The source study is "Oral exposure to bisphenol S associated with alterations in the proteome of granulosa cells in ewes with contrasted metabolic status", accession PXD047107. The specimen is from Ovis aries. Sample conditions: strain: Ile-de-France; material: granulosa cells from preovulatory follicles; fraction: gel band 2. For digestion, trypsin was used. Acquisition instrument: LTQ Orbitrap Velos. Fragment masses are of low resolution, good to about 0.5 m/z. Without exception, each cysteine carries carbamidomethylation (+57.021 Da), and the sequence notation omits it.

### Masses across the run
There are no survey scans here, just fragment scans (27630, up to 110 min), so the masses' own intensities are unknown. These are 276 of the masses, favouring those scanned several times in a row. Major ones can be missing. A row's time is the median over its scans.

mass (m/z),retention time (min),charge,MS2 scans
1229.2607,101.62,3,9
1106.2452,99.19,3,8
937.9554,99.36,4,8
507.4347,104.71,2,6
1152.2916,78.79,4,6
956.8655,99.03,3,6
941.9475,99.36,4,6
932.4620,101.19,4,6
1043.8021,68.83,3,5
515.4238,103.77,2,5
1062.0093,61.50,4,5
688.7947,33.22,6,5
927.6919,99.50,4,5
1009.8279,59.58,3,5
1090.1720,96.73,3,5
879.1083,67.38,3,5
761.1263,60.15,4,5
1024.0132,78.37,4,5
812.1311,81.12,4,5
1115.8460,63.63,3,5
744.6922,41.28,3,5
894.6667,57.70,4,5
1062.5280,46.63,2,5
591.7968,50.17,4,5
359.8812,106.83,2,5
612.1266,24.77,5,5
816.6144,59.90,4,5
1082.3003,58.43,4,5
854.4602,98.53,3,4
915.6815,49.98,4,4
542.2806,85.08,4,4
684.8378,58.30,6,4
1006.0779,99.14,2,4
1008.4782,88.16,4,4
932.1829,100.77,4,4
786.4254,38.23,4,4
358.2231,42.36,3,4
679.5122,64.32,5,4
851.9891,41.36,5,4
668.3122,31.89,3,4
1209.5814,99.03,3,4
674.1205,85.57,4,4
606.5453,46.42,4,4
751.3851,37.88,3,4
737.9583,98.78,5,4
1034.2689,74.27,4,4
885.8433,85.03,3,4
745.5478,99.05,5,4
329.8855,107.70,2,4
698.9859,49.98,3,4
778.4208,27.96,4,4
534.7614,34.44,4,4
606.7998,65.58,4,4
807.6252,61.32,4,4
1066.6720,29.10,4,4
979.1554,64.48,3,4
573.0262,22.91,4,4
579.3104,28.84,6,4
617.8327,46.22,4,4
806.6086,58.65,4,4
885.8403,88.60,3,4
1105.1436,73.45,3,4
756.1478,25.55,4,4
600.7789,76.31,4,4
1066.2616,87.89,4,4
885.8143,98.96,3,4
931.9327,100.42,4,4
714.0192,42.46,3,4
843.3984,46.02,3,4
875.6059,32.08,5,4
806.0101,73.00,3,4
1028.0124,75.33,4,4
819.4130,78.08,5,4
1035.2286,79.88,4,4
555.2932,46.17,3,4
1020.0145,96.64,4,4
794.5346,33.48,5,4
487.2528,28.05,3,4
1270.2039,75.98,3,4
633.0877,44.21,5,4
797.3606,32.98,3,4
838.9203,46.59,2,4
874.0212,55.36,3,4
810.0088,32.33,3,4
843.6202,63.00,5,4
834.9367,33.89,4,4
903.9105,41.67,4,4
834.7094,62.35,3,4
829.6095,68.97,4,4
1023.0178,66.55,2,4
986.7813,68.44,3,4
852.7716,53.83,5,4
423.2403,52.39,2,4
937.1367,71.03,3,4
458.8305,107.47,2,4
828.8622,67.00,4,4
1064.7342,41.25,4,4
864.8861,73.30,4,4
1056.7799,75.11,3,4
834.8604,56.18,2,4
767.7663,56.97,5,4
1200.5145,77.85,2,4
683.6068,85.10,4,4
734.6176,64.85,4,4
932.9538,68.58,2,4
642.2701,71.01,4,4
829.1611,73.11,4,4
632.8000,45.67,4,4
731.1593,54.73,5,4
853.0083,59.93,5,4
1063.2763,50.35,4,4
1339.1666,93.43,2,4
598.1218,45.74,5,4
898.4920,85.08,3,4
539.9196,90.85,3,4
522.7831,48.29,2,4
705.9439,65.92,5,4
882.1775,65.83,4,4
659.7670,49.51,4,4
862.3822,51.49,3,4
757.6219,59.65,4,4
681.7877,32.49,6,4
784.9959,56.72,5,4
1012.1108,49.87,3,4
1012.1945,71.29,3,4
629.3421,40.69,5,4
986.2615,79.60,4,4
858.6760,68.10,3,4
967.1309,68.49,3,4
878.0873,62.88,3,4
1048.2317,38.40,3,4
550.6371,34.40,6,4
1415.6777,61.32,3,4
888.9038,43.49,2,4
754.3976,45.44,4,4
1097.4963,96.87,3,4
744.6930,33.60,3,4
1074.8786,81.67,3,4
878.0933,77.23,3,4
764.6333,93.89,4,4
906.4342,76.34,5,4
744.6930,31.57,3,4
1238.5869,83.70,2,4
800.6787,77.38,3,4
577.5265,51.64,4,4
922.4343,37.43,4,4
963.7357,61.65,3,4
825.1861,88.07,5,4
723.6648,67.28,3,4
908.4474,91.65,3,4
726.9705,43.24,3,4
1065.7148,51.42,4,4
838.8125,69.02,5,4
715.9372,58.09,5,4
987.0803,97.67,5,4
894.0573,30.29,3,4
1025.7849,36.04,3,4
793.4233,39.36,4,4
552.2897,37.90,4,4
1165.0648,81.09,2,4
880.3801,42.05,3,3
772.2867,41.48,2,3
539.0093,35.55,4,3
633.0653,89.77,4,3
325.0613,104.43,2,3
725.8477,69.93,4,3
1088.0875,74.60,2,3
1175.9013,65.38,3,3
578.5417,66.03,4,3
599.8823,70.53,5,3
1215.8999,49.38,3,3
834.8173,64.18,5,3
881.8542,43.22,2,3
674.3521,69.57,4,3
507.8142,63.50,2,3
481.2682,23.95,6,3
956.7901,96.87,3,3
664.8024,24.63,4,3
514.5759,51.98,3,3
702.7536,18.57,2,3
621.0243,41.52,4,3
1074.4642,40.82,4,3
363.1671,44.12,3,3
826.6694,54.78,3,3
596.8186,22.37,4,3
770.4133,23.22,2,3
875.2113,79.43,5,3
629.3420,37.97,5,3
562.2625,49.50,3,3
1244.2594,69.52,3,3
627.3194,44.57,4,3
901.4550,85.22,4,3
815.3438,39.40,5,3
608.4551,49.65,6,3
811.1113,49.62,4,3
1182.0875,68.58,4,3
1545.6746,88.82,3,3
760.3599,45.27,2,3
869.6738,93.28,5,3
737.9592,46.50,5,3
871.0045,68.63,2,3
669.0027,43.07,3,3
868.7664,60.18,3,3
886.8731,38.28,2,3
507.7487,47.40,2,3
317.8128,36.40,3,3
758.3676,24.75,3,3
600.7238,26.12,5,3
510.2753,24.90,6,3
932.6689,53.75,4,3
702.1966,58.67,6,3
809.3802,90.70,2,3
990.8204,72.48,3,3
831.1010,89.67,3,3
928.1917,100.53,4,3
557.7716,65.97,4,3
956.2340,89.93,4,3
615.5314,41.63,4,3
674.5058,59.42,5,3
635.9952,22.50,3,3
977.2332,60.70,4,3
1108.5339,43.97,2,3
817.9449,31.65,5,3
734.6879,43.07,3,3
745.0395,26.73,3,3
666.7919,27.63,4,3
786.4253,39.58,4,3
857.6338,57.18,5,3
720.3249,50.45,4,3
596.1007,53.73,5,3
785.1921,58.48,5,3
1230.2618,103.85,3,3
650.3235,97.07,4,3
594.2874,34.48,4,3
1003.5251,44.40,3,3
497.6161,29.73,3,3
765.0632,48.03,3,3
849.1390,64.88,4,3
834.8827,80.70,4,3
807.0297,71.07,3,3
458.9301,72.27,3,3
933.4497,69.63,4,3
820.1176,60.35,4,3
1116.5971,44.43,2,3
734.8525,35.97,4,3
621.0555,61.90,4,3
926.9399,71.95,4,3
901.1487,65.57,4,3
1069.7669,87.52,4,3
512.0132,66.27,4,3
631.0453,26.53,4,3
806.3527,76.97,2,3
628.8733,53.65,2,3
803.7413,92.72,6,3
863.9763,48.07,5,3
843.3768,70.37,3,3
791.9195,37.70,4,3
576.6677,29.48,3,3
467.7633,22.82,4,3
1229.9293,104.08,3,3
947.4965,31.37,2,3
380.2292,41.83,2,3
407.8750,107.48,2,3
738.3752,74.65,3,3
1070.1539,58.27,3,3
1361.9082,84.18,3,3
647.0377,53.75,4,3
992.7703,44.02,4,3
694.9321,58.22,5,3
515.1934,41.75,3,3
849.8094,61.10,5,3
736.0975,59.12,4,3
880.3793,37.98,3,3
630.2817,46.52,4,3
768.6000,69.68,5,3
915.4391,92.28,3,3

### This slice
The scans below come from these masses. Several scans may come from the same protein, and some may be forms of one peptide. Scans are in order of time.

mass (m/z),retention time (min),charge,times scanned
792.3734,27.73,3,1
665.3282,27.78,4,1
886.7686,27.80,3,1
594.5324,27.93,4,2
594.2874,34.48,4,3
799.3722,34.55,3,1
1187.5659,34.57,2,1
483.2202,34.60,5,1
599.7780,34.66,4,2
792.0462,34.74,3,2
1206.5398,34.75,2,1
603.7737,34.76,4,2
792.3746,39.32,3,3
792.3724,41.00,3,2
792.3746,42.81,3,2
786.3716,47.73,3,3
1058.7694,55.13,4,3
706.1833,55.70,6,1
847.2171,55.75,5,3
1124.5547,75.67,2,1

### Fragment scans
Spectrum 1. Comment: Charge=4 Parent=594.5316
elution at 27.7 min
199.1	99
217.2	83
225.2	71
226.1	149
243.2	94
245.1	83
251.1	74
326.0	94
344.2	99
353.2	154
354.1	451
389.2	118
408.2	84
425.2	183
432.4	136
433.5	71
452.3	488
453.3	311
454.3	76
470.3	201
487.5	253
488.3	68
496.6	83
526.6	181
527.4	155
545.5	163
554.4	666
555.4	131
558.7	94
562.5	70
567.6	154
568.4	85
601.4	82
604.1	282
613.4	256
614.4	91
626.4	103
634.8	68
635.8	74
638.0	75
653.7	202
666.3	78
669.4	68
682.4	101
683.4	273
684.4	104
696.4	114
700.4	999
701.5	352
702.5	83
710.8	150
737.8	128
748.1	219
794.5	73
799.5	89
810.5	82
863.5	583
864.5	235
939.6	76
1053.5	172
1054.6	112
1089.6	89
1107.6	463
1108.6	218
Peak identities: 700.4 y6+; 554.4 y9++; 863.5 y7+; 452.3 b4-H2O+; 1107.6 y9+; 354.1 b3-NH3+; 701.5 y6+ 13C; 604.1 y10++; 683.4 y6-NH3+ or b12-H2O++; 613.4 y5+; 864.5 y7+ 13C; 748.1 b13-H2O++; 1108.6 y9+ 13C; 653.7 y11++; 470.3 b4+; 1053.5 b9-NH3+; 353.2 b3-H2O+; 432.4 y7++; 389.2 y3+; 696.4 b6-NH3+; 1054.6 b9-NH3+ 13C; 682.4 y6-H2O+; 243.2 b2+; 614.4 y5+ 13C; 799.5 a7+; 810.5 b7-NH3+; 939.6 b8-NH3+; 225.2 b2-H2O+; 634.8 b11++
Candidates, best first:
1) QNQVKDNENVVN[Deamidated]EYSSHLEK	fairly confident
From: Fibrinogen beta chain (JEQ12_007054, A0A836CUX2)

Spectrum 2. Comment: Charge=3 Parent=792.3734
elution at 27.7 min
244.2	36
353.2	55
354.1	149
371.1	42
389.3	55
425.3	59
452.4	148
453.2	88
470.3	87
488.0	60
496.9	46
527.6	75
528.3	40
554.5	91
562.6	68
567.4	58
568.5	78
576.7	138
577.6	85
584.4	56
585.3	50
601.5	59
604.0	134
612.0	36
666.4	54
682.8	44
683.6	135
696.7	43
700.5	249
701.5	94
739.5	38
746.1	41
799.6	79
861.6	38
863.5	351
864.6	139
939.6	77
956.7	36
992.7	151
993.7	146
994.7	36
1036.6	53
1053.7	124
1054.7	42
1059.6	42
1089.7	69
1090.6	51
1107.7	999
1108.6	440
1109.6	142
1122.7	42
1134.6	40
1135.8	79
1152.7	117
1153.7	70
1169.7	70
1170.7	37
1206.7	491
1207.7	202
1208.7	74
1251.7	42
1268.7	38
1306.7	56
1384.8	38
The same neutral mass as scan 1, at another charge and at about the same time. Recurring here: scan 1's b4+, y3+, y6+, y7+, y9+, y9++ and y10++.
Peak identities: 1107.7 y9+; 1206.7 y10+; 1108.6 y9+ 13C; 863.5 y7+; 700.5 y6+; 1207.7 y10+ 13C; 992.7 y8+; 452.4 b4-H2O+; 864.6 y7+ 13C; 576.7 b10-H2O++; 683.6 b12-H2O++; 604.0 y10++; 1053.7 b9-NH3+; 1152.7 b10-NH3+; 701.5 y6+ 13C; 554.5 y9++; 470.3 b4+; 939.6 b8-NH3+; 1169.7 b10+; 1153.7 b10-NH3+ 13C; 1089.7 y9-H2O+; 389.3 y3+; 496.9 y8++; 1054.7 b9-NH3+ 13C; 1251.7 b11-NH3+; 1268.7 b11+; 1170.7 b10+ 13C; 956.7 b8+
Candidates, best first:
1) QNQVKDNENVVN[Deamidated]EYSSHLEK	fairly confident
From: Fibrinogen beta chain (JEQ12_007054, A0A836CUX2)

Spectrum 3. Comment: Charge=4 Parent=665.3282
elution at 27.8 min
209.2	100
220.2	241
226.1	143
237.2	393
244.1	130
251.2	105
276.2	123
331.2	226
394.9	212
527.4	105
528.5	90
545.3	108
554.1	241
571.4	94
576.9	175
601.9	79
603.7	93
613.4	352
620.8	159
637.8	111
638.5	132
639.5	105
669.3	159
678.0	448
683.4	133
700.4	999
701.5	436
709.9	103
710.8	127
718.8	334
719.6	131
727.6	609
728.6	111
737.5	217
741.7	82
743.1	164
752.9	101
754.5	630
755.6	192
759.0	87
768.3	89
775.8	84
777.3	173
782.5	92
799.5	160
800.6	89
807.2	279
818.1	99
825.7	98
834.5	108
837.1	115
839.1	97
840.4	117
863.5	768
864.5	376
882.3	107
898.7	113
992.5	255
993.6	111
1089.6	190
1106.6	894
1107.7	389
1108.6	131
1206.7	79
Relative to scan 2, the neutral mass is about 283.19 Da heavier. Shared peaks include that scan's y6+, y7+ and y8+.
Peak identities: 700.4 y6+; 1106.6 y9+; 863.5 y7+; 754.5 b6+; 727.6 b12++; 678.0 b11++; 701.5 y6+ 13C; 1107.7 y9+ 13C; 864.5 y7+ 13C; 613.4 y5+; 992.5 y8+; 755.6 b6+ 13C; 683.4 y6-NH3+; 276.2 y2+; 898.7 b15++; 993.6 y8+ 13C; 527.4 b4+; 709.9 y12++
Candidates, best first:
1) QRQNQVKDNENVVNEYSSHLEK	confident
From: Fibrinogen beta chain (JEQ12_007054, A0A836CUX2)

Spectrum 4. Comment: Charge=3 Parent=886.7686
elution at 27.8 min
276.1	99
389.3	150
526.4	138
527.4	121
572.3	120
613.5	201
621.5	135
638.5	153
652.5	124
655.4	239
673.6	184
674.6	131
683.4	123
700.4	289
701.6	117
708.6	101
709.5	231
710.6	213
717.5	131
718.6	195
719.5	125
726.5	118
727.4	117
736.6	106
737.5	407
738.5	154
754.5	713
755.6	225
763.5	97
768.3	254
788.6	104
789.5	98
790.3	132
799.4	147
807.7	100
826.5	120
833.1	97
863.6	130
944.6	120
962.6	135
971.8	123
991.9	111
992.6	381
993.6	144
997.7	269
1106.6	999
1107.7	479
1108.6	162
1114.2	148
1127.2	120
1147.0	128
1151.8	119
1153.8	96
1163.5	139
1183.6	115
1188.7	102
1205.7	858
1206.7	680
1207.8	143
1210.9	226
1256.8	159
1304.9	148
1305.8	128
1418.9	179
The same neutral mass as scan 3, in a different charge state and at about the same time. Shared peaks include that scan's b6+, y5+, y6+, y7+, y8+ and y9+.
Peak identities: 1106.6 y9+; 1205.7 y10+; 754.5 b6+; 1206.7 y10+ 13C; 1107.7 y9+ 13C; 737.5 b6-NH3+; 992.6 y8+; 700.4 y6+; 997.7 b8+; 655.4 b5+; 755.6 b6+ 13C; 613.5 y5+; 718.6 b12-H2O++; 1418.9 y12+; 1256.8 b21++ or y21-H2O++; 738.5 b6-NH3+ 13C; 389.3 y3+; 1304.9 y11+; 993.6 y8+ 13C; 526.4 y4+; 863.6 y7+; 1305.8 y11+ 13C; 726.5 a6+; 701.6 y6+ 13C; 736.6 b6-H2O+
Candidates, best first:
1) QRQNQVKDNENVVNEYSSHLEK	confident
From: Fibrinogen beta chain (JEQ12_007054, A0A836CUX2)

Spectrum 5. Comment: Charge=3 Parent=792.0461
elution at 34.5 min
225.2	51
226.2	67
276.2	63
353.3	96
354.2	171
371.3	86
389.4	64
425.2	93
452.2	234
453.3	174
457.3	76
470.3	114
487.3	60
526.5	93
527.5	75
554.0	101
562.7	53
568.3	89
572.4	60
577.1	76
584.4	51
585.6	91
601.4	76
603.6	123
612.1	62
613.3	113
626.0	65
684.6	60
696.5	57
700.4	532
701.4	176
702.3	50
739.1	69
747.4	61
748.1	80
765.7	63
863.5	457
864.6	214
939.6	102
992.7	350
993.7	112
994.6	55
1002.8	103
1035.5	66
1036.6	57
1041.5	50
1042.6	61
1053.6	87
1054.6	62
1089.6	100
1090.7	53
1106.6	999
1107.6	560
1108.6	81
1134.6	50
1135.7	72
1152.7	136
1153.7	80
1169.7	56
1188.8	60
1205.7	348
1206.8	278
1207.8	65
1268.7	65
Relative to scan 1, this peptide measures about 0.98 Da lighter. The peaks in common include that scan's b4+, y3+, y5+, y6+, y7+, y9++ and y10++.
Peak identities: 1106.6 y9+; 1107.6 y9+ 13C; 700.4 y6+; 863.5 y7+; 992.7 y8+; 1205.7 y10+; 1206.8 y10+ 13C; 452.2 b4-H2O+; 864.6 y7+ 13C; 701.4 y6+ 13C; 354.2 b3-NH3+; 603.6 y10++; 470.3 b4+; 613.3 y5+; 1002.8 y17++; 554.0 y9++; 1089.6 y9-NH3+; 353.3 b3-H2O+; 526.5 y4+; 585.6 b10++; 371.3 b3+; 226.2 b2-NH3+; 626.0 b11-H2O++; 1268.7 b11+; 389.4 y3+; 276.2 y2+; 1042.6 a9+; 747.4 b13-H2O++; 696.5 b6-NH3+; 1169.7 b10+; 1090.7 y9-NH3+ 13C; 225.2 b2-H2O+
Candidates, best first:
1) QNQVKDNENVVNEYSSHLEK	confident
From: Fibrinogen beta chain (JEQ12_007054, A0A836CUX2)

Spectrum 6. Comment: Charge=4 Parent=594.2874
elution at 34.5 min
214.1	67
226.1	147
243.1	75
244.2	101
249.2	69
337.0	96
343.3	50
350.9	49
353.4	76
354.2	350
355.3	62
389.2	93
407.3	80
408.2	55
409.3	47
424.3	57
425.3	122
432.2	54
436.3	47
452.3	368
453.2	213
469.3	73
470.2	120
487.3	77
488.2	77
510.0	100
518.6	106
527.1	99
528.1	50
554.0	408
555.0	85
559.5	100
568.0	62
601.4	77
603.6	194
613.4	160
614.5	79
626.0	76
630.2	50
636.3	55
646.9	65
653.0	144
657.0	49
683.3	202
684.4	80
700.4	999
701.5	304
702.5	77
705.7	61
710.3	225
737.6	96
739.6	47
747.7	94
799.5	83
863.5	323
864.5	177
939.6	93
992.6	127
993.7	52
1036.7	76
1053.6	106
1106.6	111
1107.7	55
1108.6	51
The same neutral mass as scan 5, at another charge and at about the same time. The peaks in common include that scan's y3+, y5+, y6+, y7+, y8+, y9+, y9++ and y10++.
Peak identities: 700.4 y6+; 554.0 y9++; 452.3 b4-H2O+; 354.2 b3-NH3+; 863.5 y7+; 701.5 y6+ 13C; 710.3 y12++; 603.6 y10++; 864.5 y7+ 13C; 613.4 y5+; 226.1 b2-NH3+; 653.0 y11++; 992.6 y8+; 1106.6 y9+; 1053.6 b9-NH3+; 939.6 b8-NH3+; 389.2 y3+; 799.5 a7+; 614.5 y5+ 13C; 243.1 b2+; 355.3 b3-NH3+ 13C; 1107.7 y9+ 13C; 343.3 a3+; 350.9 y6++
Candidates, best first:
1) QNQVKDNENVVNEYSSHLEK	confident
From: Fibrinogen beta chain (JEQ12_007054, A0A836CUX2)

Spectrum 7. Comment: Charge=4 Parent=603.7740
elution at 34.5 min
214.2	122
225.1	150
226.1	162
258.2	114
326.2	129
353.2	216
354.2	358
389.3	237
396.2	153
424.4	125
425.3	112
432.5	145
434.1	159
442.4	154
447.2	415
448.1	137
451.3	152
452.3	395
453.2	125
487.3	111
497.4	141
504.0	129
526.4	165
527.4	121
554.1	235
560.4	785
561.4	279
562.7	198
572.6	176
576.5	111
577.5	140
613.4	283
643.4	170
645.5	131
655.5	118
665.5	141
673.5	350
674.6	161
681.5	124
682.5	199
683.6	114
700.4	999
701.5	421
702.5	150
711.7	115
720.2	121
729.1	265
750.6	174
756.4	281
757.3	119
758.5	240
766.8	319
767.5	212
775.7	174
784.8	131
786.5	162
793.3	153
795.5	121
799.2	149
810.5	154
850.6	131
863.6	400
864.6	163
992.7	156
Against scan 6, this peptide measures about 37.95 Da heavier. Shared peaks include that scan's y3+, y5+, y6+, y7+ and y8+.
Peak identities: 700.4 y6+; 701.5 y6+ 13C; 863.6 y7+; 452.3 b4-H2O+; 354.2 b3-NH3+; 613.4 y5+; 389.3 y3+; 353.2 b3-H2O+; 526.4 y4+; 864.6 y7+ 13C; 226.1 b2-NH3+; 992.7 y8+; 810.5 b7-NH3+; 793.3 y13++; 225.1 b2-H2O+; 850.6 y14++; 453.2 b4-H2O+ 13C; 258.2 y2-H2O+
Candidates, best first:
1) QNQVKDNENVVNEYSSHLEK plus a calcium ion in place of two protons (+37.947 Da), site not determined	fairly confident
From: Fibrinogen beta chain (JEQ12_007054, A0A836CUX2)

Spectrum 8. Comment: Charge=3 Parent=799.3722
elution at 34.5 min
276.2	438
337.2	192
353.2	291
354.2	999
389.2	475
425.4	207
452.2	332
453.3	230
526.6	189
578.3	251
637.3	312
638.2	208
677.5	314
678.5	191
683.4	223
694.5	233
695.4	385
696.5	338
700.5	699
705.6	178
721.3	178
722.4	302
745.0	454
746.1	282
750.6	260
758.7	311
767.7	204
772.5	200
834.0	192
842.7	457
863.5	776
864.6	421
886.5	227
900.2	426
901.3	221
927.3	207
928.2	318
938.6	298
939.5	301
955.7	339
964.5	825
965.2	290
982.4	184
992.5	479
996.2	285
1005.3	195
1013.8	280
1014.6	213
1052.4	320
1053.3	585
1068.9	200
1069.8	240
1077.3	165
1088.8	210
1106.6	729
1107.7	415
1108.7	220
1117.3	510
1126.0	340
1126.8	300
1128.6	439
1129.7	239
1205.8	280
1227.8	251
Compared with scan 6, the neutral mass is about 21.97 Da heavier. Shared peaks include that scan's y3+, y6+, y7+, y8+ and y9+.
Peak identities: 354.2 b3-NH3+; 863.5 y7+; 1106.6 y9+; 700.5 y6+; 992.5 y8+; 389.2 y3+; 276.2 y2+; 900.2 y15++; 864.6 y7+ 13C; 1107.7 y9+ 13C; 353.2 b3-H2O+; 1013.8 y17++; 1205.8 y10+; 683.4 y6-NH3+; 425.4 b7++; 767.7 b13++
Candidates, best first:
1) QNQVKDNENVVNEYSSHLEK, carrying a sodium ion in place of a proton (+21.982 Da) at an undetermined site	fairly confident
From: Fibrinogen beta chain (JEQ12_007054, A0A836CUX2)

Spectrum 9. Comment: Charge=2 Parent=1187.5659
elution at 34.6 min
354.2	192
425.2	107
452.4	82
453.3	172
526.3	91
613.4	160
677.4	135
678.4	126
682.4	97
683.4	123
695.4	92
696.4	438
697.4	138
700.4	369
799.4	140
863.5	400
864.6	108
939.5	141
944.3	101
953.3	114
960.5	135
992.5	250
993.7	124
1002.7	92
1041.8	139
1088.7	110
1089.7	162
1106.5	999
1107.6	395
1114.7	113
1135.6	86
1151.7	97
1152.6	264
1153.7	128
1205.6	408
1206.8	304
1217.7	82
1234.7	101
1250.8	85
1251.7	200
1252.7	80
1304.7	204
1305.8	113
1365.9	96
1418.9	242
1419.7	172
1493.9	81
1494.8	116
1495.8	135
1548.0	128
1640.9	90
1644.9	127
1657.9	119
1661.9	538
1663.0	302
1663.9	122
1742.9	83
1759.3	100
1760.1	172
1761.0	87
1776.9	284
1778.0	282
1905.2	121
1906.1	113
Same neutral mass as scan 5, at another charge and at about the same time. Recurring here: that scan's y4+, y5+, y6+, y7+, y8+, y9+, y10+ and y17++.
Peak identities: 1106.5 y9+; 1661.9 y14+; 696.4 b6-NH3+; 1205.6 y10+; 863.5 y7+; 1107.6 y9+ 13C; 700.4 y6+; 1206.8 y10+ 13C; 1663.0 y14+ 13C; 1776.9 y15+; 1778.0 y15+ 13C; 1152.6 b10-NH3+; 992.5 y8+; 1418.9 y12+; 1304.7 y11+; 1251.7 b11-NH3+; 354.2 b3-NH3+; 453.3 b4-NH3+; 1419.7 y12+ 13C; 613.4 y5+; 939.5 b8-NH3+; 799.4 a7+; 697.4 b6-NH3+ 13C; 1495.8 b13-NH3+ 13C; 1548.0 y13+; 1153.7 b10-NH3+ 13C; 1644.9 y14-NH3+; 993.7 y8+ 13C; 1905.2 y16+; 1657.9 b14-NH3+; 1494.8 b13-NH3+; 953.3 y16++; 1906.1 y16+ 13C; 1305.8 y11+ 13C; 1114.7 b19++ or y19-H2O++; 864.6 y7+ 13C; 1151.7 b10-H2O+; 682.4 y6-H2O+; 695.4 b6-H2O+; 1002.7 y17++; 526.3 y4+; 1250.8 b11-H2O+; 452.4 b4-H2O+; 1493.9 b13-H2O+; 1252.7 b11-NH3+ 13C
Candidates, best first:
1) QNQVKDNENVVNEYSSHLEK	confident
From: Fibrinogen beta chain (JEQ12_007054, A0A836CUX2)

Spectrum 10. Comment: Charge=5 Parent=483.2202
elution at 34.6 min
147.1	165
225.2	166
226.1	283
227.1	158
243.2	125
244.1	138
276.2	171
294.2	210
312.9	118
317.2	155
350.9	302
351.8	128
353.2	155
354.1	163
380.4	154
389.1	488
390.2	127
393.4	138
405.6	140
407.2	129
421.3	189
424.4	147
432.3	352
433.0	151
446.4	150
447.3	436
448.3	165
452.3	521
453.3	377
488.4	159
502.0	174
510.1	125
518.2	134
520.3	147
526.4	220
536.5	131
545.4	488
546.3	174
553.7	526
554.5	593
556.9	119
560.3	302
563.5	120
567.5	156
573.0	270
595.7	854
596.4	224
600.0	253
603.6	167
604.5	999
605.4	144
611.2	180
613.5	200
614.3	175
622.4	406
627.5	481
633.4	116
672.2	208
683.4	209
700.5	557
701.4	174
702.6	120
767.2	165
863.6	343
Same neutral mass as scan 7, in a different charge state and at about the same time. A modification may sit on another residue here, which would move the fragments between the two sites. Recurring here: scan 7's y4+, y5+, y6+ and y7+.
Peak identities: 604.5 b10++; 700.5 y6+; 863.6 y7+; 350.9 y6++; 596.4 y5-NH3+; 526.4 y4+; 683.4 y6-NH3+; 613.5 y5+; 701.4 y6+ 13C; 276.2 y2+; 603.6 y10++; 225.2 b2-H2O+; 353.2 b3-H2O+; 243.2 b2+
Candidates, best first:
1) QNQVKDNENVVNEYSSHLEK + a calcium ion in place of two protons (+37.947 Da) (site open)	fairly confident
From: Fibrinogen beta chain (JEQ12_007054, A0A836CUX2)

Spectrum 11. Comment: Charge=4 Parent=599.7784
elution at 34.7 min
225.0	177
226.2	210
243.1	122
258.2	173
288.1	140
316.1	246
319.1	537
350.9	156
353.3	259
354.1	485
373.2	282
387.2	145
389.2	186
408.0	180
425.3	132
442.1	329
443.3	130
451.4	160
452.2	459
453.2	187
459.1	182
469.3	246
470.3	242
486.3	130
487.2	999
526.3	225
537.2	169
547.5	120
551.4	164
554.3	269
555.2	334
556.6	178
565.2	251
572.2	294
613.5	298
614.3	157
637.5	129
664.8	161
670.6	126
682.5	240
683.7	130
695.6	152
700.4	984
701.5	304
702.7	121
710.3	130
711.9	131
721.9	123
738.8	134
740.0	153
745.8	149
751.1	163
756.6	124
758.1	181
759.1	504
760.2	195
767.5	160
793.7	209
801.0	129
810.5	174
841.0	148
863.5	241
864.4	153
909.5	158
Same neutral mass as scan 8, in a different charge state and at about the same time. Recurring here: that scan's b7++, b13++, y3+, y6+ and y7+.
Peak identities: 700.4 y6+; 452.2 b4-H2O+; 701.5 y6+ 13C; 613.5 y5+; 863.5 y7+; 526.3 y4+; 226.2 b2-NH3+; 389.2 y3+; 258.2 y2-H2O+; 767.5 b13++; 614.3 y5+ 13C; 350.9 y6++; 864.4 y7+ 13C; 425.3 b7++; 243.1 b2+
Candidates, best first:
1) QNQVKDNENVVNEYSSHLEK with a sodium ion in place of a proton (+21.982 Da) (unlocalised)	fairly confident
From: Fibrinogen beta chain (JEQ12_007054, A0A836CUX2)

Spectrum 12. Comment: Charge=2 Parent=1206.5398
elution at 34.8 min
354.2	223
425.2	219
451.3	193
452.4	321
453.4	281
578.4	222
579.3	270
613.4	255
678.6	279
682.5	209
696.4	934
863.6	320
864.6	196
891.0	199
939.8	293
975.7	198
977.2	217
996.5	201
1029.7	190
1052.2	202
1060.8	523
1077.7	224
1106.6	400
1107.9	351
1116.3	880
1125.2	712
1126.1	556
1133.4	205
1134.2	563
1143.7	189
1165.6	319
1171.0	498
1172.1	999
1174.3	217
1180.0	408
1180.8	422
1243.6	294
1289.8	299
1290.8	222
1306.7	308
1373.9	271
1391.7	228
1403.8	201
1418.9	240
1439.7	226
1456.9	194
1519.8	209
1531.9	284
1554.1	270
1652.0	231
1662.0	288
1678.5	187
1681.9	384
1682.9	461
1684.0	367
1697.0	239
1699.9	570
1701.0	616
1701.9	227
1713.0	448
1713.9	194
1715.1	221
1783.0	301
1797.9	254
Peak identities: 696.4 b6-NH3+; 1701.0 y14+ 13C; 1699.9 y14+; 1713.0 b14+; 1106.6 y9+; 452.4 b4-H2O+; 863.6 y7+; 1306.7 b11+; 1289.8 b11-NH3+; 1531.9 b13-H2O+; 613.4 y5+; 1797.9 y15-NH3+; 1418.9 y12+; 354.2 b3-NH3+; 1290.8 b11-NH3+ 13C; 682.5 y6-H2O+; 1403.8 b12-NH3+; 975.7 y8-NH3+; 864.6 y7+ 13C; 1713.9 b14+ 13C
Candidates, best first:
1) QNQVKDNENVVNEYSSHLEK with a calcium ion in place of two protons (+37.947 Da); the site is not settled	tentative
From: Fibrinogen beta chain (JEQ12_007054, A0A836CUX2), if the peptide is right

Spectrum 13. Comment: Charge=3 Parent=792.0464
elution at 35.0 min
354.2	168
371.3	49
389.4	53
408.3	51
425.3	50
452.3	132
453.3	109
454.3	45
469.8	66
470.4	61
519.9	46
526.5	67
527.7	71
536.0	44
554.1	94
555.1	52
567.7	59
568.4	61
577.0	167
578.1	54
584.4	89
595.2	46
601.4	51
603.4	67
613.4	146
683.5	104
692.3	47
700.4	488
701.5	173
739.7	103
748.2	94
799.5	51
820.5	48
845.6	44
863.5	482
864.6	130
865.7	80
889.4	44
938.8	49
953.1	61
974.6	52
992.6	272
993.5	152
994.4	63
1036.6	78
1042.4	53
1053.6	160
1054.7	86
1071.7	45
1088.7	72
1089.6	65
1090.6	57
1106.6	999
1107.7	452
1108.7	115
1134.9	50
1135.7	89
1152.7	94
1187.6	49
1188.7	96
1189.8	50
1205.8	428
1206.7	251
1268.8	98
The same neutral mass as scan 9, at another charge and at about the same time. Shared peaks include that scan's y4+, y5+, y6+, y7+, y8+, y9+, y10+ and y16++.
Peak identities: 1106.6 y9+; 700.4 y6+; 863.5 y7+; 1107.7 y9+ 13C; 1205.8 y10+; 992.6 y8+; 1206.7 y10+ 13C; 701.5 y6+ 13C; 354.2 b3-NH3+; 1053.6 b9-NH3+; 613.4 y5+; 452.3 b4-H2O+; 864.6 y7+ 13C; 1268.8 b11+; 554.1 y9++; 1054.7 b9-NH3+ 13C; 526.5 y4+; 603.4 y10++; 953.1 y16++; 470.4 b4+; 389.4 y3+; 974.6 y8-H2O+; 799.5 a7+; 1187.6 y10-H2O+; 536.0 b9++; 845.6 y7-H2O+
Candidates, best first:
1) QNQVKDNENVVNEYSSHLEK	confident
From: Fibrinogen beta chain (JEQ12_007054, A0A836CUX2)

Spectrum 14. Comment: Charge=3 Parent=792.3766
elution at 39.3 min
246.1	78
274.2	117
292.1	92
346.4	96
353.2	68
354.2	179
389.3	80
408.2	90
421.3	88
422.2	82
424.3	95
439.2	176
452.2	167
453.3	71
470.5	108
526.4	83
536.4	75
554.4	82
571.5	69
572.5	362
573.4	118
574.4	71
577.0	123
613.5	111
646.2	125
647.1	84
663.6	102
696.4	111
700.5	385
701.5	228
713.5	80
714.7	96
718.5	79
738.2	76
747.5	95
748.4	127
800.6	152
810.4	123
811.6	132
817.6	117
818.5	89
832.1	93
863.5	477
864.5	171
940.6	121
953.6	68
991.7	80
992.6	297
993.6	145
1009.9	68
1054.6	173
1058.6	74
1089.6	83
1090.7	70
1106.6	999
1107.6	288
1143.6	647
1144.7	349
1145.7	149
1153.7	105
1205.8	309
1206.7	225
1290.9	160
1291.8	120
Same precursor as scan 2, but 12 min later. A modification may sit on another residue here, which would move the fragments between the two sites. The peaks in common include that scan's y3+, y6+, y7+ and y8+.
Peak identities: 1106.6 y9+; 863.5 y7+; 700.5 y6+; 1205.8 y10+; 992.6 y8+; 1107.6 y9+ 13C; 701.5 y6+ 13C; 1206.7 y10+ 13C; 354.2 b3-NH3+; 1054.6 b9-NH3+; 864.5 y7+ 13C; 452.2 b4-H2O+; 993.6 y8+ 13C; 810.4 b7-H2O+; 577.0 b10-H2O++; 696.4 b6-NH3+; 613.5 y5+; 832.1 y14++; 526.4 y4+; 1089.6 y9-NH3+; 713.5 b6+; 389.3 y3+; 536.4 b9++; 1090.7 y9-NH3+ 13C; 953.6 y16++; 353.2 b3-H2O+
Candidates, best first:
1) QNQVKDN[Deamidated]ENVVNEYSSHLEK	tentative
2) QNQVKDNEN[Deamidated]VVNEYSSHLEK	doubtful
3) QNQVKDNENVVN[Deamidated]EYSSHLEK	doubtful
The site of the modification is ambiguous.
From: Fibrinogen beta chain (JEQ12_007054, A0A836CUX2)

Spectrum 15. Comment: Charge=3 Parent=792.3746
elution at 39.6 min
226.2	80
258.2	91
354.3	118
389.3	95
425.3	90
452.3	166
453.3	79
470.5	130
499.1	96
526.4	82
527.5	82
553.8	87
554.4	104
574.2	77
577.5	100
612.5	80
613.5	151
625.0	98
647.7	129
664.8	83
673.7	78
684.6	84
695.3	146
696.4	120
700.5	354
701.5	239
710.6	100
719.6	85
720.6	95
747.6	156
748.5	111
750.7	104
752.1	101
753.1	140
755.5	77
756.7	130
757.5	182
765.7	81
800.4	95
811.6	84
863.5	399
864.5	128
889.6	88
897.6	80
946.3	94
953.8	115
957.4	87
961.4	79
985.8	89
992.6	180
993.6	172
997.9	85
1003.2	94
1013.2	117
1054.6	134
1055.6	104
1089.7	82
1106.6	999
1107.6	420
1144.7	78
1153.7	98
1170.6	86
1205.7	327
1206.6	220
The same precursor as scan 2, but 12 min later. A modification may sit on another residue here, which would move the fragments between the two sites. The peaks in common include that scan's y3+, y6+, y7+ and y8+.
Peak identities: 1106.6 y9+; 1107.6 y9+ 13C; 863.5 y7+; 700.5 y6+; 1205.7 y10+; 1206.6 y10+ 13C; 992.6 y8+; 452.3 b4-H2O+; 613.5 y5+; 1054.6 b9-NH3+; 864.5 y7+ 13C; 354.3 b3-NH3+; 953.8 y16++; 1055.6 b9-NH3+ 13C; 389.3 y3+; 1003.2 y17++; 258.2 y2-H2O+; 889.6 y15++; 553.8 y9++; 1170.6 b10+; 526.4 y4+; 226.2 b2-NH3+
Candidates, best first:
1) QNQVKDN[Deamidated]ENVVNEYSSHLEK	leaning
2) QNQVKDNEN[Deamidated]VVNEYSSHLEK	doubtful
The site of the modification is ambiguous.
From: Fibrinogen beta chain (JEQ12_007054, A0A836CUX2)

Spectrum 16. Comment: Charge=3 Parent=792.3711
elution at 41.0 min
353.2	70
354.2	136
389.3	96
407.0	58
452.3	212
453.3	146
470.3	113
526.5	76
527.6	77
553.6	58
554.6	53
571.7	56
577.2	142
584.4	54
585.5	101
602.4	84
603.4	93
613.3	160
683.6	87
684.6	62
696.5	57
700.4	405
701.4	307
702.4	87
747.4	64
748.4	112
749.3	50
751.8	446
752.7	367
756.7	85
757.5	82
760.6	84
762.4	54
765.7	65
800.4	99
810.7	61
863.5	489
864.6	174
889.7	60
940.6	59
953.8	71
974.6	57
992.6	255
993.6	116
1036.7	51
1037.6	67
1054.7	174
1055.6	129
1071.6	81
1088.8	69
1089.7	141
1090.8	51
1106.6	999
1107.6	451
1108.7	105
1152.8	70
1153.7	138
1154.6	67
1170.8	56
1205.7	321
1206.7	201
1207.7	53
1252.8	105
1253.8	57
The same neutral mass as scan 1, at another charge, but 13 min later. A modification may sit on another residue here, which would move the fragments between the two sites. The peaks in common include that scan's b4+, y3+, y5+, y6+ and y7+.
Peak identities: 1106.6 y9+; 863.5 y7+; 1107.6 y9+ 13C; 700.4 y6+; 1205.7 y10+; 992.6 y8+; 452.3 b4-H2O+; 1206.7 y10+ 13C; 864.6 y7+ 13C; 613.3 y5+; 354.2 b3-NH3+; 993.6 y8+ 13C; 470.3 b4+; 389.3 y3+; 603.4 y10++; 683.6 b12-H2O++; 756.7 b13++; 1071.6 b9+; 526.5 y4+; 353.2 b3-H2O+; 889.7 y15++; 974.6 y8-H2O+
Candidates, best first:
1) QNQVKDN[Deamidated]ENVVNEYSSHLEK	tentative
2) QNQVKDNEN[Deamidated]VVNEYSSHLEK	doubtful
The site of the modification is ambiguous.
From: Fibrinogen beta chain (JEQ12_007054, A0A836CUX2)

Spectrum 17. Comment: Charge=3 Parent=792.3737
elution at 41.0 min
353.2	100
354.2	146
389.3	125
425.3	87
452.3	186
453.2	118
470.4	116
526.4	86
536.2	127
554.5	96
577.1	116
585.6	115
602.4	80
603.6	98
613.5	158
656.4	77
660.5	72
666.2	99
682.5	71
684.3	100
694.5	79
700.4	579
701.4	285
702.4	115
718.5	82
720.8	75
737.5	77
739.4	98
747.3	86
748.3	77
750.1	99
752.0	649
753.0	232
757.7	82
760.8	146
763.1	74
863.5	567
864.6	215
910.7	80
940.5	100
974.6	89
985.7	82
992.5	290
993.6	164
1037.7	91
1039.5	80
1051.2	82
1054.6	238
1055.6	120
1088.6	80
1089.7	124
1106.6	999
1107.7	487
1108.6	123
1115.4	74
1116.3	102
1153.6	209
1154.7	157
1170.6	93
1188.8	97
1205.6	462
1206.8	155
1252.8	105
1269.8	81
The same precursor as scan 2, but 13 min later. A modification may sit on another residue here, which would move the fragments between the two sites. The peaks in common include scan 2's y3+, y6+, y7+, y8+ and y10++.
Peak identities: 1106.6 y9+; 700.4 y6+; 863.5 y7+; 1107.7 y9+ 13C; 1205.6 y10+; 992.5 y8+; 701.4 y6+ 13C; 864.6 y7+ 13C; 452.3 b4-H2O+; 993.6 y8+ 13C; 613.5 y5+; 1206.8 y10+ 13C; 354.2 b3-NH3+; 536.2 b9++; 389.3 y3+; 470.4 b4+ or b8-H2O++; 353.2 b3-H2O+; 940.5 b8-NH3+; 603.6 y10++; 1170.6 b10+; 526.4 y4+; 1269.8 b11+; 682.5 y6-H2O+
Candidates, best first:
1) QNQVKDN[Deamidated]ENVVNEYSSHLEK	leaning
2) QNQVKDNEN[Deamidated]VVNEYSSHLEK	doubtful
The site of the modification is ambiguous.
From: Fibrinogen beta chain (JEQ12_007054, A0A836CUX2)

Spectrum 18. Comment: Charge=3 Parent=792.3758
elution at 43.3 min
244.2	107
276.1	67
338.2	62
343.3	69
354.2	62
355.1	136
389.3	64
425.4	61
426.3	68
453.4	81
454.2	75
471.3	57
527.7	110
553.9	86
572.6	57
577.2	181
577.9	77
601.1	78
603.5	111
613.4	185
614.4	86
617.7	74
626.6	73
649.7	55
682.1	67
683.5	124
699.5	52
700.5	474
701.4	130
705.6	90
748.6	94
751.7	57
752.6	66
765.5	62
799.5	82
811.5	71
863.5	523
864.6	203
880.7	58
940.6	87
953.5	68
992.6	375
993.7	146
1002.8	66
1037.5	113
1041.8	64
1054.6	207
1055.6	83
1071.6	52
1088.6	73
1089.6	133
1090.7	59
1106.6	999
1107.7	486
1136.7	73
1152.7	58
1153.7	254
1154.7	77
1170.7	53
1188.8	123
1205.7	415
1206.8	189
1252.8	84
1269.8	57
The same precursor as scan 2, but 16 min later. A modification may sit on another residue here, which would move the fragments between the two sites. Recurring here: that scan's y3+, y6+, y7+, y8+ and y10++.
Peak identities: 1106.6 y9+; 863.5 y7+; 1107.7 y9+ 13C; 700.5 y6+; 1205.7 y10+; 992.6 y8+; 1054.6 b9-NH3+; 864.6 y7+ 13C; 1206.8 y10+ 13C; 613.4 y5+; 993.7 y8+ 13C; 355.1 b3-NH3+; 1089.6 y9-NH3+; 701.4 y6+ 13C; 683.5 y6-NH3+ or b12-H2O++; 603.5 y10++; 244.2 b2+; 553.9 y9++; 614.4 y5+ 13C; 1055.6 b9-NH3+ 13C; 453.4 b4-H2O+; 1088.6 y9-H2O+; 811.5 b7-NH3+; 276.1 y2+; 1002.8 y17++; 389.3 y3+; 765.5 y13-H2O++; 354.2 b3-H2O+; 1090.7 y9-NH3+ 13C; 471.3 b4+; 1269.8 b11+; 1170.7 b10+; 1071.6 b9+
Candidates, best first:
1) QN[Deamidated]QVKDNENVVNEYSSHLEK	leaning
2) QNQ[Deamidated]VKDNENVVNEYSSHLEK	doubtful
3) Q[Deamidated]NQVKDNENVVNEYSSHLEK	doubtful
4) QNQVKDN[Deamidated]ENVVNEYSSHLEK	doubtful
The site of the modification is ambiguous.
From: Fibrinogen beta chain (JEQ12_007054, A0A836CUX2)

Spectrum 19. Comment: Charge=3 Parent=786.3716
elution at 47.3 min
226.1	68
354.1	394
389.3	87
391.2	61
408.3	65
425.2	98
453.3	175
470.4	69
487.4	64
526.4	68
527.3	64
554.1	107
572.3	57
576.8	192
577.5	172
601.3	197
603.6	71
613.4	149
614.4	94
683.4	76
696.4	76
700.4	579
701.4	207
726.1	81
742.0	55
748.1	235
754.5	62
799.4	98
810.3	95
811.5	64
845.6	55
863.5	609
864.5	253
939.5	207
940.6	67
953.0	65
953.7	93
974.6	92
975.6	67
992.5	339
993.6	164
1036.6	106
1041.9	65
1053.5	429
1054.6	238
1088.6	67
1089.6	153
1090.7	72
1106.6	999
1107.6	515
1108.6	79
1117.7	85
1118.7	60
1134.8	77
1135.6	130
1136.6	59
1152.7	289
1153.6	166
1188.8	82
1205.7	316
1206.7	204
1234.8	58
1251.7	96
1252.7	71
Relative to scan 5, this peptide measures about 17.02 Da lighter. The peaks in common include that scan's y5+, y6+, y7+, y8+, y9+, y9++, y10+ and y10++. Shifted by that mass, divided by the ion's charge: scan 5's b3+ to 354.1, b4+ to 453.3, b10+ to 1152.7, b10++ to 576.8, b11+ to 1251.7.
Peak identities: 1106.6 y9+; 863.5 y7+; 700.4 y6+; 1107.6 y9+ 13C; 1053.5 b9+; 354.1 b3+; 992.5 y8+; 1205.7 y10+; 1152.7 b10+; 864.5 y7+ 13C; 1054.6 b9+ 13C; 748.1 b13++; 701.4 y6+ 13C; 939.5 b8+; 1206.7 y10+ 13C; 576.8 b10++; 453.3 b4+; 1153.6 b10+ 13C; 993.6 y8+ 13C; 1089.6 y9-NH3+; 613.4 y5+; 554.1 y9++; 1036.6 b9-NH3+; 425.2 a4+; 1251.7 b11+; 810.3 b7+; 974.6 y8-H2O+; 389.3 y3+; 696.4 b6+; 1090.7 y9-NH3+ 13C; 1252.7 b11+ 13C; 603.6 y10++; 470.4 b8++; 226.1 b2+; 526.4 y4+; 1088.6 y9-H2O+; 940.6 b8+ 13C; 975.6 y8-H2O+ 13C; 953.0 y16++; 811.5 b7+ 13C
Candidates, best first:
1) [Gln->pyro-Glu]-QNQVKDNENVVNEYSSHLEK	confident
From: Fibrinogen beta chain (JEQ12_007054, A0A836CUX2)

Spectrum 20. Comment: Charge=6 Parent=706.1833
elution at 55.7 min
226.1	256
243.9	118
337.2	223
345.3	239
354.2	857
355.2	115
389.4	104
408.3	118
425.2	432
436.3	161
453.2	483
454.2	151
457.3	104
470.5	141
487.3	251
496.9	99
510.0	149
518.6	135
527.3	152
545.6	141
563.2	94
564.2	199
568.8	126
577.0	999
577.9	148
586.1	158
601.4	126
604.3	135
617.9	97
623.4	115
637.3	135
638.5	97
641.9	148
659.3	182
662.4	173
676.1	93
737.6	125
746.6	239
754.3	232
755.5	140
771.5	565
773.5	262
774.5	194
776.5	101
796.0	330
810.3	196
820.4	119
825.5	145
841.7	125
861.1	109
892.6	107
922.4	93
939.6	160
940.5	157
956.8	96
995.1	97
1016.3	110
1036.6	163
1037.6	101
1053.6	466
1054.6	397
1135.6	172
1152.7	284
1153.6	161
Compared with scan 19, the neutral mass is about 1874.96 Da heavier. Recurring here: that scan's b3+, b4+, b7+, b8+, b8++, b9+, b10+ and b10++.
Peak identities: 577.0 b10++; 354.2 b3+; 453.2 b4+; 1053.6 b9+; 425.2 a4+; 1054.6 b9+ 13C; 1152.7 b10+; 773.5 y7+; 226.1 b2+; 487.3 y9++; 345.3 y3+; 337.2 b3-NH3+; 810.3 b7+; 659.3 y6+; 1153.6 b10+ 13C; 939.6 b8+; 527.3 b9++; 454.2 b4+ 13C; 470.5 b8++; 355.2 b3+ 13C; 563.2 b5-H2O+; 922.4 b8-NH3+
Candidates, best first:
1) [Gln->pyro-Glu]-QNQVKDNENVVNEYSSHLEKHQLYIHETVNSNIPTK	fairly confident
From: Fibrinogen beta chain (JEQ12_007054, A0A836CUX2)

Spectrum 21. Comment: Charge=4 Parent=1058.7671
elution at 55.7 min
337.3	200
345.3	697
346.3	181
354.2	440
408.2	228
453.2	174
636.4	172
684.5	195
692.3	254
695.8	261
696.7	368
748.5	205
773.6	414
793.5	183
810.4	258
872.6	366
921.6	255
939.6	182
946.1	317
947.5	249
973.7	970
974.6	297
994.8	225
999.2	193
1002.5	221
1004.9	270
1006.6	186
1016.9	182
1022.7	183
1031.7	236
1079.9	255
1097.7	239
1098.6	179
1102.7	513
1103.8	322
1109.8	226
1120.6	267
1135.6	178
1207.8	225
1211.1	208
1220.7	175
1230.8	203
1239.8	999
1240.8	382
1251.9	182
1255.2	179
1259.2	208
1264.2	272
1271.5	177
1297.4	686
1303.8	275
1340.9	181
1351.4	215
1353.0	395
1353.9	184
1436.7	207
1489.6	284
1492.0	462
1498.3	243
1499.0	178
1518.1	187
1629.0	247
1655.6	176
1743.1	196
The same neutral mass as scan 20, at another charge and at about the same time. Shared peaks include scan 20's b3+, b4+, b7+, b8+, y3+ and y7+.
Peak identities: 1239.8 y11+; 973.7 y9+; 345.3 y3+; 1102.7 y10+; 354.2 b3+; 773.6 y7+; 1353.0 y12+; 1240.8 y11+ 13C; 696.7 b6+; 872.6 y8+; 1103.8 y10+ 13C; 974.6 y9+ 13C; 810.4 b7+; 921.6 b8-H2O+; 1629.0 y14+; 994.8 y25+++; 1259.2 b32+++; 337.3 b3-NH3+; 1353.9 y12+ 13C; 793.5 b7-NH3+; 939.6 b8+; 1251.9 b11+; 1135.6 b10-NH3+; 453.2 b4+
Candidates, best first:
1) [Gln->pyro-Glu]-QNQVKDNENVVNEYSSHLEKHQLYIHETVNSNIPTK	fairly confident
From: Fibrinogen beta chain (JEQ12_007054, A0A836CUX2)

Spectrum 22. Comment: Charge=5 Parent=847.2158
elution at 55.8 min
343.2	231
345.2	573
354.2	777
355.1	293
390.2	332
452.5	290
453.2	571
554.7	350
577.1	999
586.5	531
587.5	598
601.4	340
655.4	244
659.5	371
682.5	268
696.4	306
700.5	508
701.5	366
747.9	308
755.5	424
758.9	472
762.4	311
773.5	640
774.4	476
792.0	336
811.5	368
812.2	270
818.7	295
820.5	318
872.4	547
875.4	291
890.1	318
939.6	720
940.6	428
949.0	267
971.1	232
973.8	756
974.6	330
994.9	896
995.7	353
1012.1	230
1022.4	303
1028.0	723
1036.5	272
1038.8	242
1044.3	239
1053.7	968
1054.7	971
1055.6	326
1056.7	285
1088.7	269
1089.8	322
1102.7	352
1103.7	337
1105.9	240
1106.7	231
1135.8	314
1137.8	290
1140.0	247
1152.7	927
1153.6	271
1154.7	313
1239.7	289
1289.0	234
Same neutral mass as scan 21, at another charge and at about the same time. Recurring here: that scan's b8+, y3+, y7+, y8+, y9+, y10+, y11+ and y25+++.
Peak identities: 577.1 b10++; 1053.7 b9+; 1152.7 b10+; 994.9 y25+++; 354.2 b3+; 973.8 y9+; 1028.0 y26+++; 939.6 b8+; 773.5 y7+; 345.2 y3+; 453.2 b4+; 872.4 y8+; 940.6 b8+ 13C; 659.5 y6+; 1102.7 y10+; 974.6 y9+ 13C; 696.4 b6+; 1239.7 y11+; 1036.5 b9-NH3+; 1153.6 b10+ 13C; 1105.9 b19++; 1044.3 b26+++
Candidates, best first:
1) [Gln->pyro-Glu]-QNQVKDNENVVNEYSSHLEKHQLYIHETVNSNIPTK	confident
From: Fibrinogen beta chain (JEQ12_007054, A0A836CUX2)

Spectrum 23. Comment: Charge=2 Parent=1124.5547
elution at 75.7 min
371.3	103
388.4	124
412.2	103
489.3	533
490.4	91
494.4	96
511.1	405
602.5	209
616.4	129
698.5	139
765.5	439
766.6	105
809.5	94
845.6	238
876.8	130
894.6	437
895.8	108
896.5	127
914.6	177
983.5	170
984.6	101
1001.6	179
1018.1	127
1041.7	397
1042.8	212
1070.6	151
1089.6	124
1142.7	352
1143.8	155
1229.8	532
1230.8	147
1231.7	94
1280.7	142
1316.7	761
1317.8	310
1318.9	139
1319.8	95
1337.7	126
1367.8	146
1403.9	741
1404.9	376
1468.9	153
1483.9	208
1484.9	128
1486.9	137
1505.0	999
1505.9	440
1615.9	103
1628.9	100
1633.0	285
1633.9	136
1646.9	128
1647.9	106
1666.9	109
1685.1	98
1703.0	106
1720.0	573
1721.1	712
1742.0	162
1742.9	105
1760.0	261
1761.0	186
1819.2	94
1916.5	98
Peak identities: 1505.0 y13+; 1316.7 y11+; 1403.9 y12+; 1721.1 y15+ 13C; 1720.0 y15+; 489.3 y4+; 1229.8 y10+; 1505.9 y13+ 13C; 765.5 y6+; 894.6 y7+; 1041.7 y8+; 1404.9 y12+ 13C; 1142.7 y9+; 1317.8 y11+ 13C; 1633.0 y14+; 1760.0 b16+; 845.6 b8+; 1042.8 y8+ 13C; 602.5 y5+; 1483.9 b14+; 1761.0 b16+ 13C; 1001.6 b10-H2O+; 914.6 b9-H2O+; 1742.0 b16-H2O+; 1143.8 y9+ 13C; 1230.8 y10+ 13C; 1486.9 y13-H2O+; 1633.9 y14+ 13C; 616.4 b6+; 1484.9 b14+ 13C; 1646.9 b15+; 1018.1 y18++; 1337.7 b13-NH3+; 388.4 y3+; 1089.6 b11-NH3+; 895.8 y7+ 13C; 1647.9 b15+ 13C; 1703.0 y15-NH3+; 766.6 y6+ 13C; 412.2 b4-H2O+; 1615.9 y14-NH3+; 1628.9 b15-H2O+; 1819.2 y16+; 490.4 y4+ 13C
Candidates, best first:
1) NVESVSQTSSSTFEYITQLK	confident
From: Fibrinogen beta chain (JEQ12_007054, A0A836CUX2)

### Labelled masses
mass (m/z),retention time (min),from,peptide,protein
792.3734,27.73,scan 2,QNQVKDNENVVN[Deamidated]EYSSHLEK,Fibrinogen beta chain (A0A836CUX2)
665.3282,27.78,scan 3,QRQNQVKDNENVVNEYSSHLEK,Fibrinogen beta chain (A0A836CUX2)
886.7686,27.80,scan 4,QRQNQVKDNENVVNEYSSHLEK,Fibrinogen beta chain (A0A836CUX2)
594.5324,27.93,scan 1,QNQVKDNENVVN[Deamidated]EYSSHLEK,Fibrinogen beta chain (A0A836CUX2)
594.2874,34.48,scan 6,QNQVKDNENVVNEYSSHLEK,Fibrinogen beta chain (A0A836CUX2)
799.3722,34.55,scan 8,"QNQVKDNENVVNEYSSHLEK plus a sodium ion in place of a proton (+21.982 Da), site not determined",Fibrinogen beta chain (A0A836CUX2)
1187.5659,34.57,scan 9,QNQVKDNENVVNEYSSHLEK,Fibrinogen beta chain (A0A836CUX2)
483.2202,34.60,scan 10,QNQVKDNENVVNEYSSHLEK with a calcium ion in place of two protons (+37.947 Da) (unlocalised),Fibrinogen beta chain (A0A836CUX2)
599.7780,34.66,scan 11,QNQVKDNENVVNEYSSHLEK + a sodium ion in place of a proton (+21.982 Da) (site open),Fibrinogen beta chain (A0A836CUX2)
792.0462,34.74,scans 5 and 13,QNQVKDNENVVNEYSSHLEK,Fibrinogen beta chain (A0A836CUX2)
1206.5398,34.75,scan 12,"QNQVKDNENVVNEYSSHLEK plus a calcium ion in place of two protons (+37.947 Da), site not determined (only a guess)","Fibrinogen beta chain (A0A836CUX2), if the peptide is right"
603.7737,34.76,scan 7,"QNQVKDNENVVNEYSSHLEK and a calcium ion in place of two protons (+37.947 Da), position not fixed by the fragments",Fibrinogen beta chain (A0A836CUX2)
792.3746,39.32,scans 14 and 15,QNQVKDN[Deamidated]ENVVNEYSSHLEK (site uncertain),Fibrinogen beta chain (A0A836CUX2)
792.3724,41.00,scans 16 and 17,QNQVKDN[Deamidated]ENVVNEYSSHLEK (site uncertain),Fibrinogen beta chain (A0A836CUX2)
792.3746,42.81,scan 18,QN[Deamidated]QVKDNENVVNEYSSHLEK (site uncertain),Fibrinogen beta chain (A0A836CUX2)
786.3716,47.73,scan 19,[Gln->pyro-Glu]-QNQVKDNENVVNEYSSHLEK,Fibrinogen beta chain (A0A836CUX2)
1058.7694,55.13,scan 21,[Gln->pyro-Glu]-QNQVKDNENVVNEYSSHLEKHQLYIHETVNSNIPTK,Fibrinogen beta chain (A0A836CUX2)
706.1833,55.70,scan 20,[Gln->pyro-Glu]-QNQVKDNENVVNEYSSHLEKHQLYIHETVNSNIPTK,Fibrinogen beta chain (A0A836CUX2)
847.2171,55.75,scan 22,[Gln->pyro-Glu]-QNQVKDNENVVNEYSSHLEKHQLYIHETVNSNIPTK,Fibrinogen beta chain (A0A836CUX2)
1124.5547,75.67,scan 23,NVESVSQTSSSTFEYITQLK,Fibrinogen beta chain (A0A836CUX2)

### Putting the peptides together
- Scans 1, 2, 3, 4, 5, 6, 7, 8, 9, 10, 11, 13, 14, 15, 16, 17, 18, 19, 20, 21, 22 and 23: 4 peptides of Fibrinogen beta chain (JEQ12_007054, A0A836CUX2). These scans cover residues 136-155 and 160-197 of its 494 residues. Scan 12 may belong here too.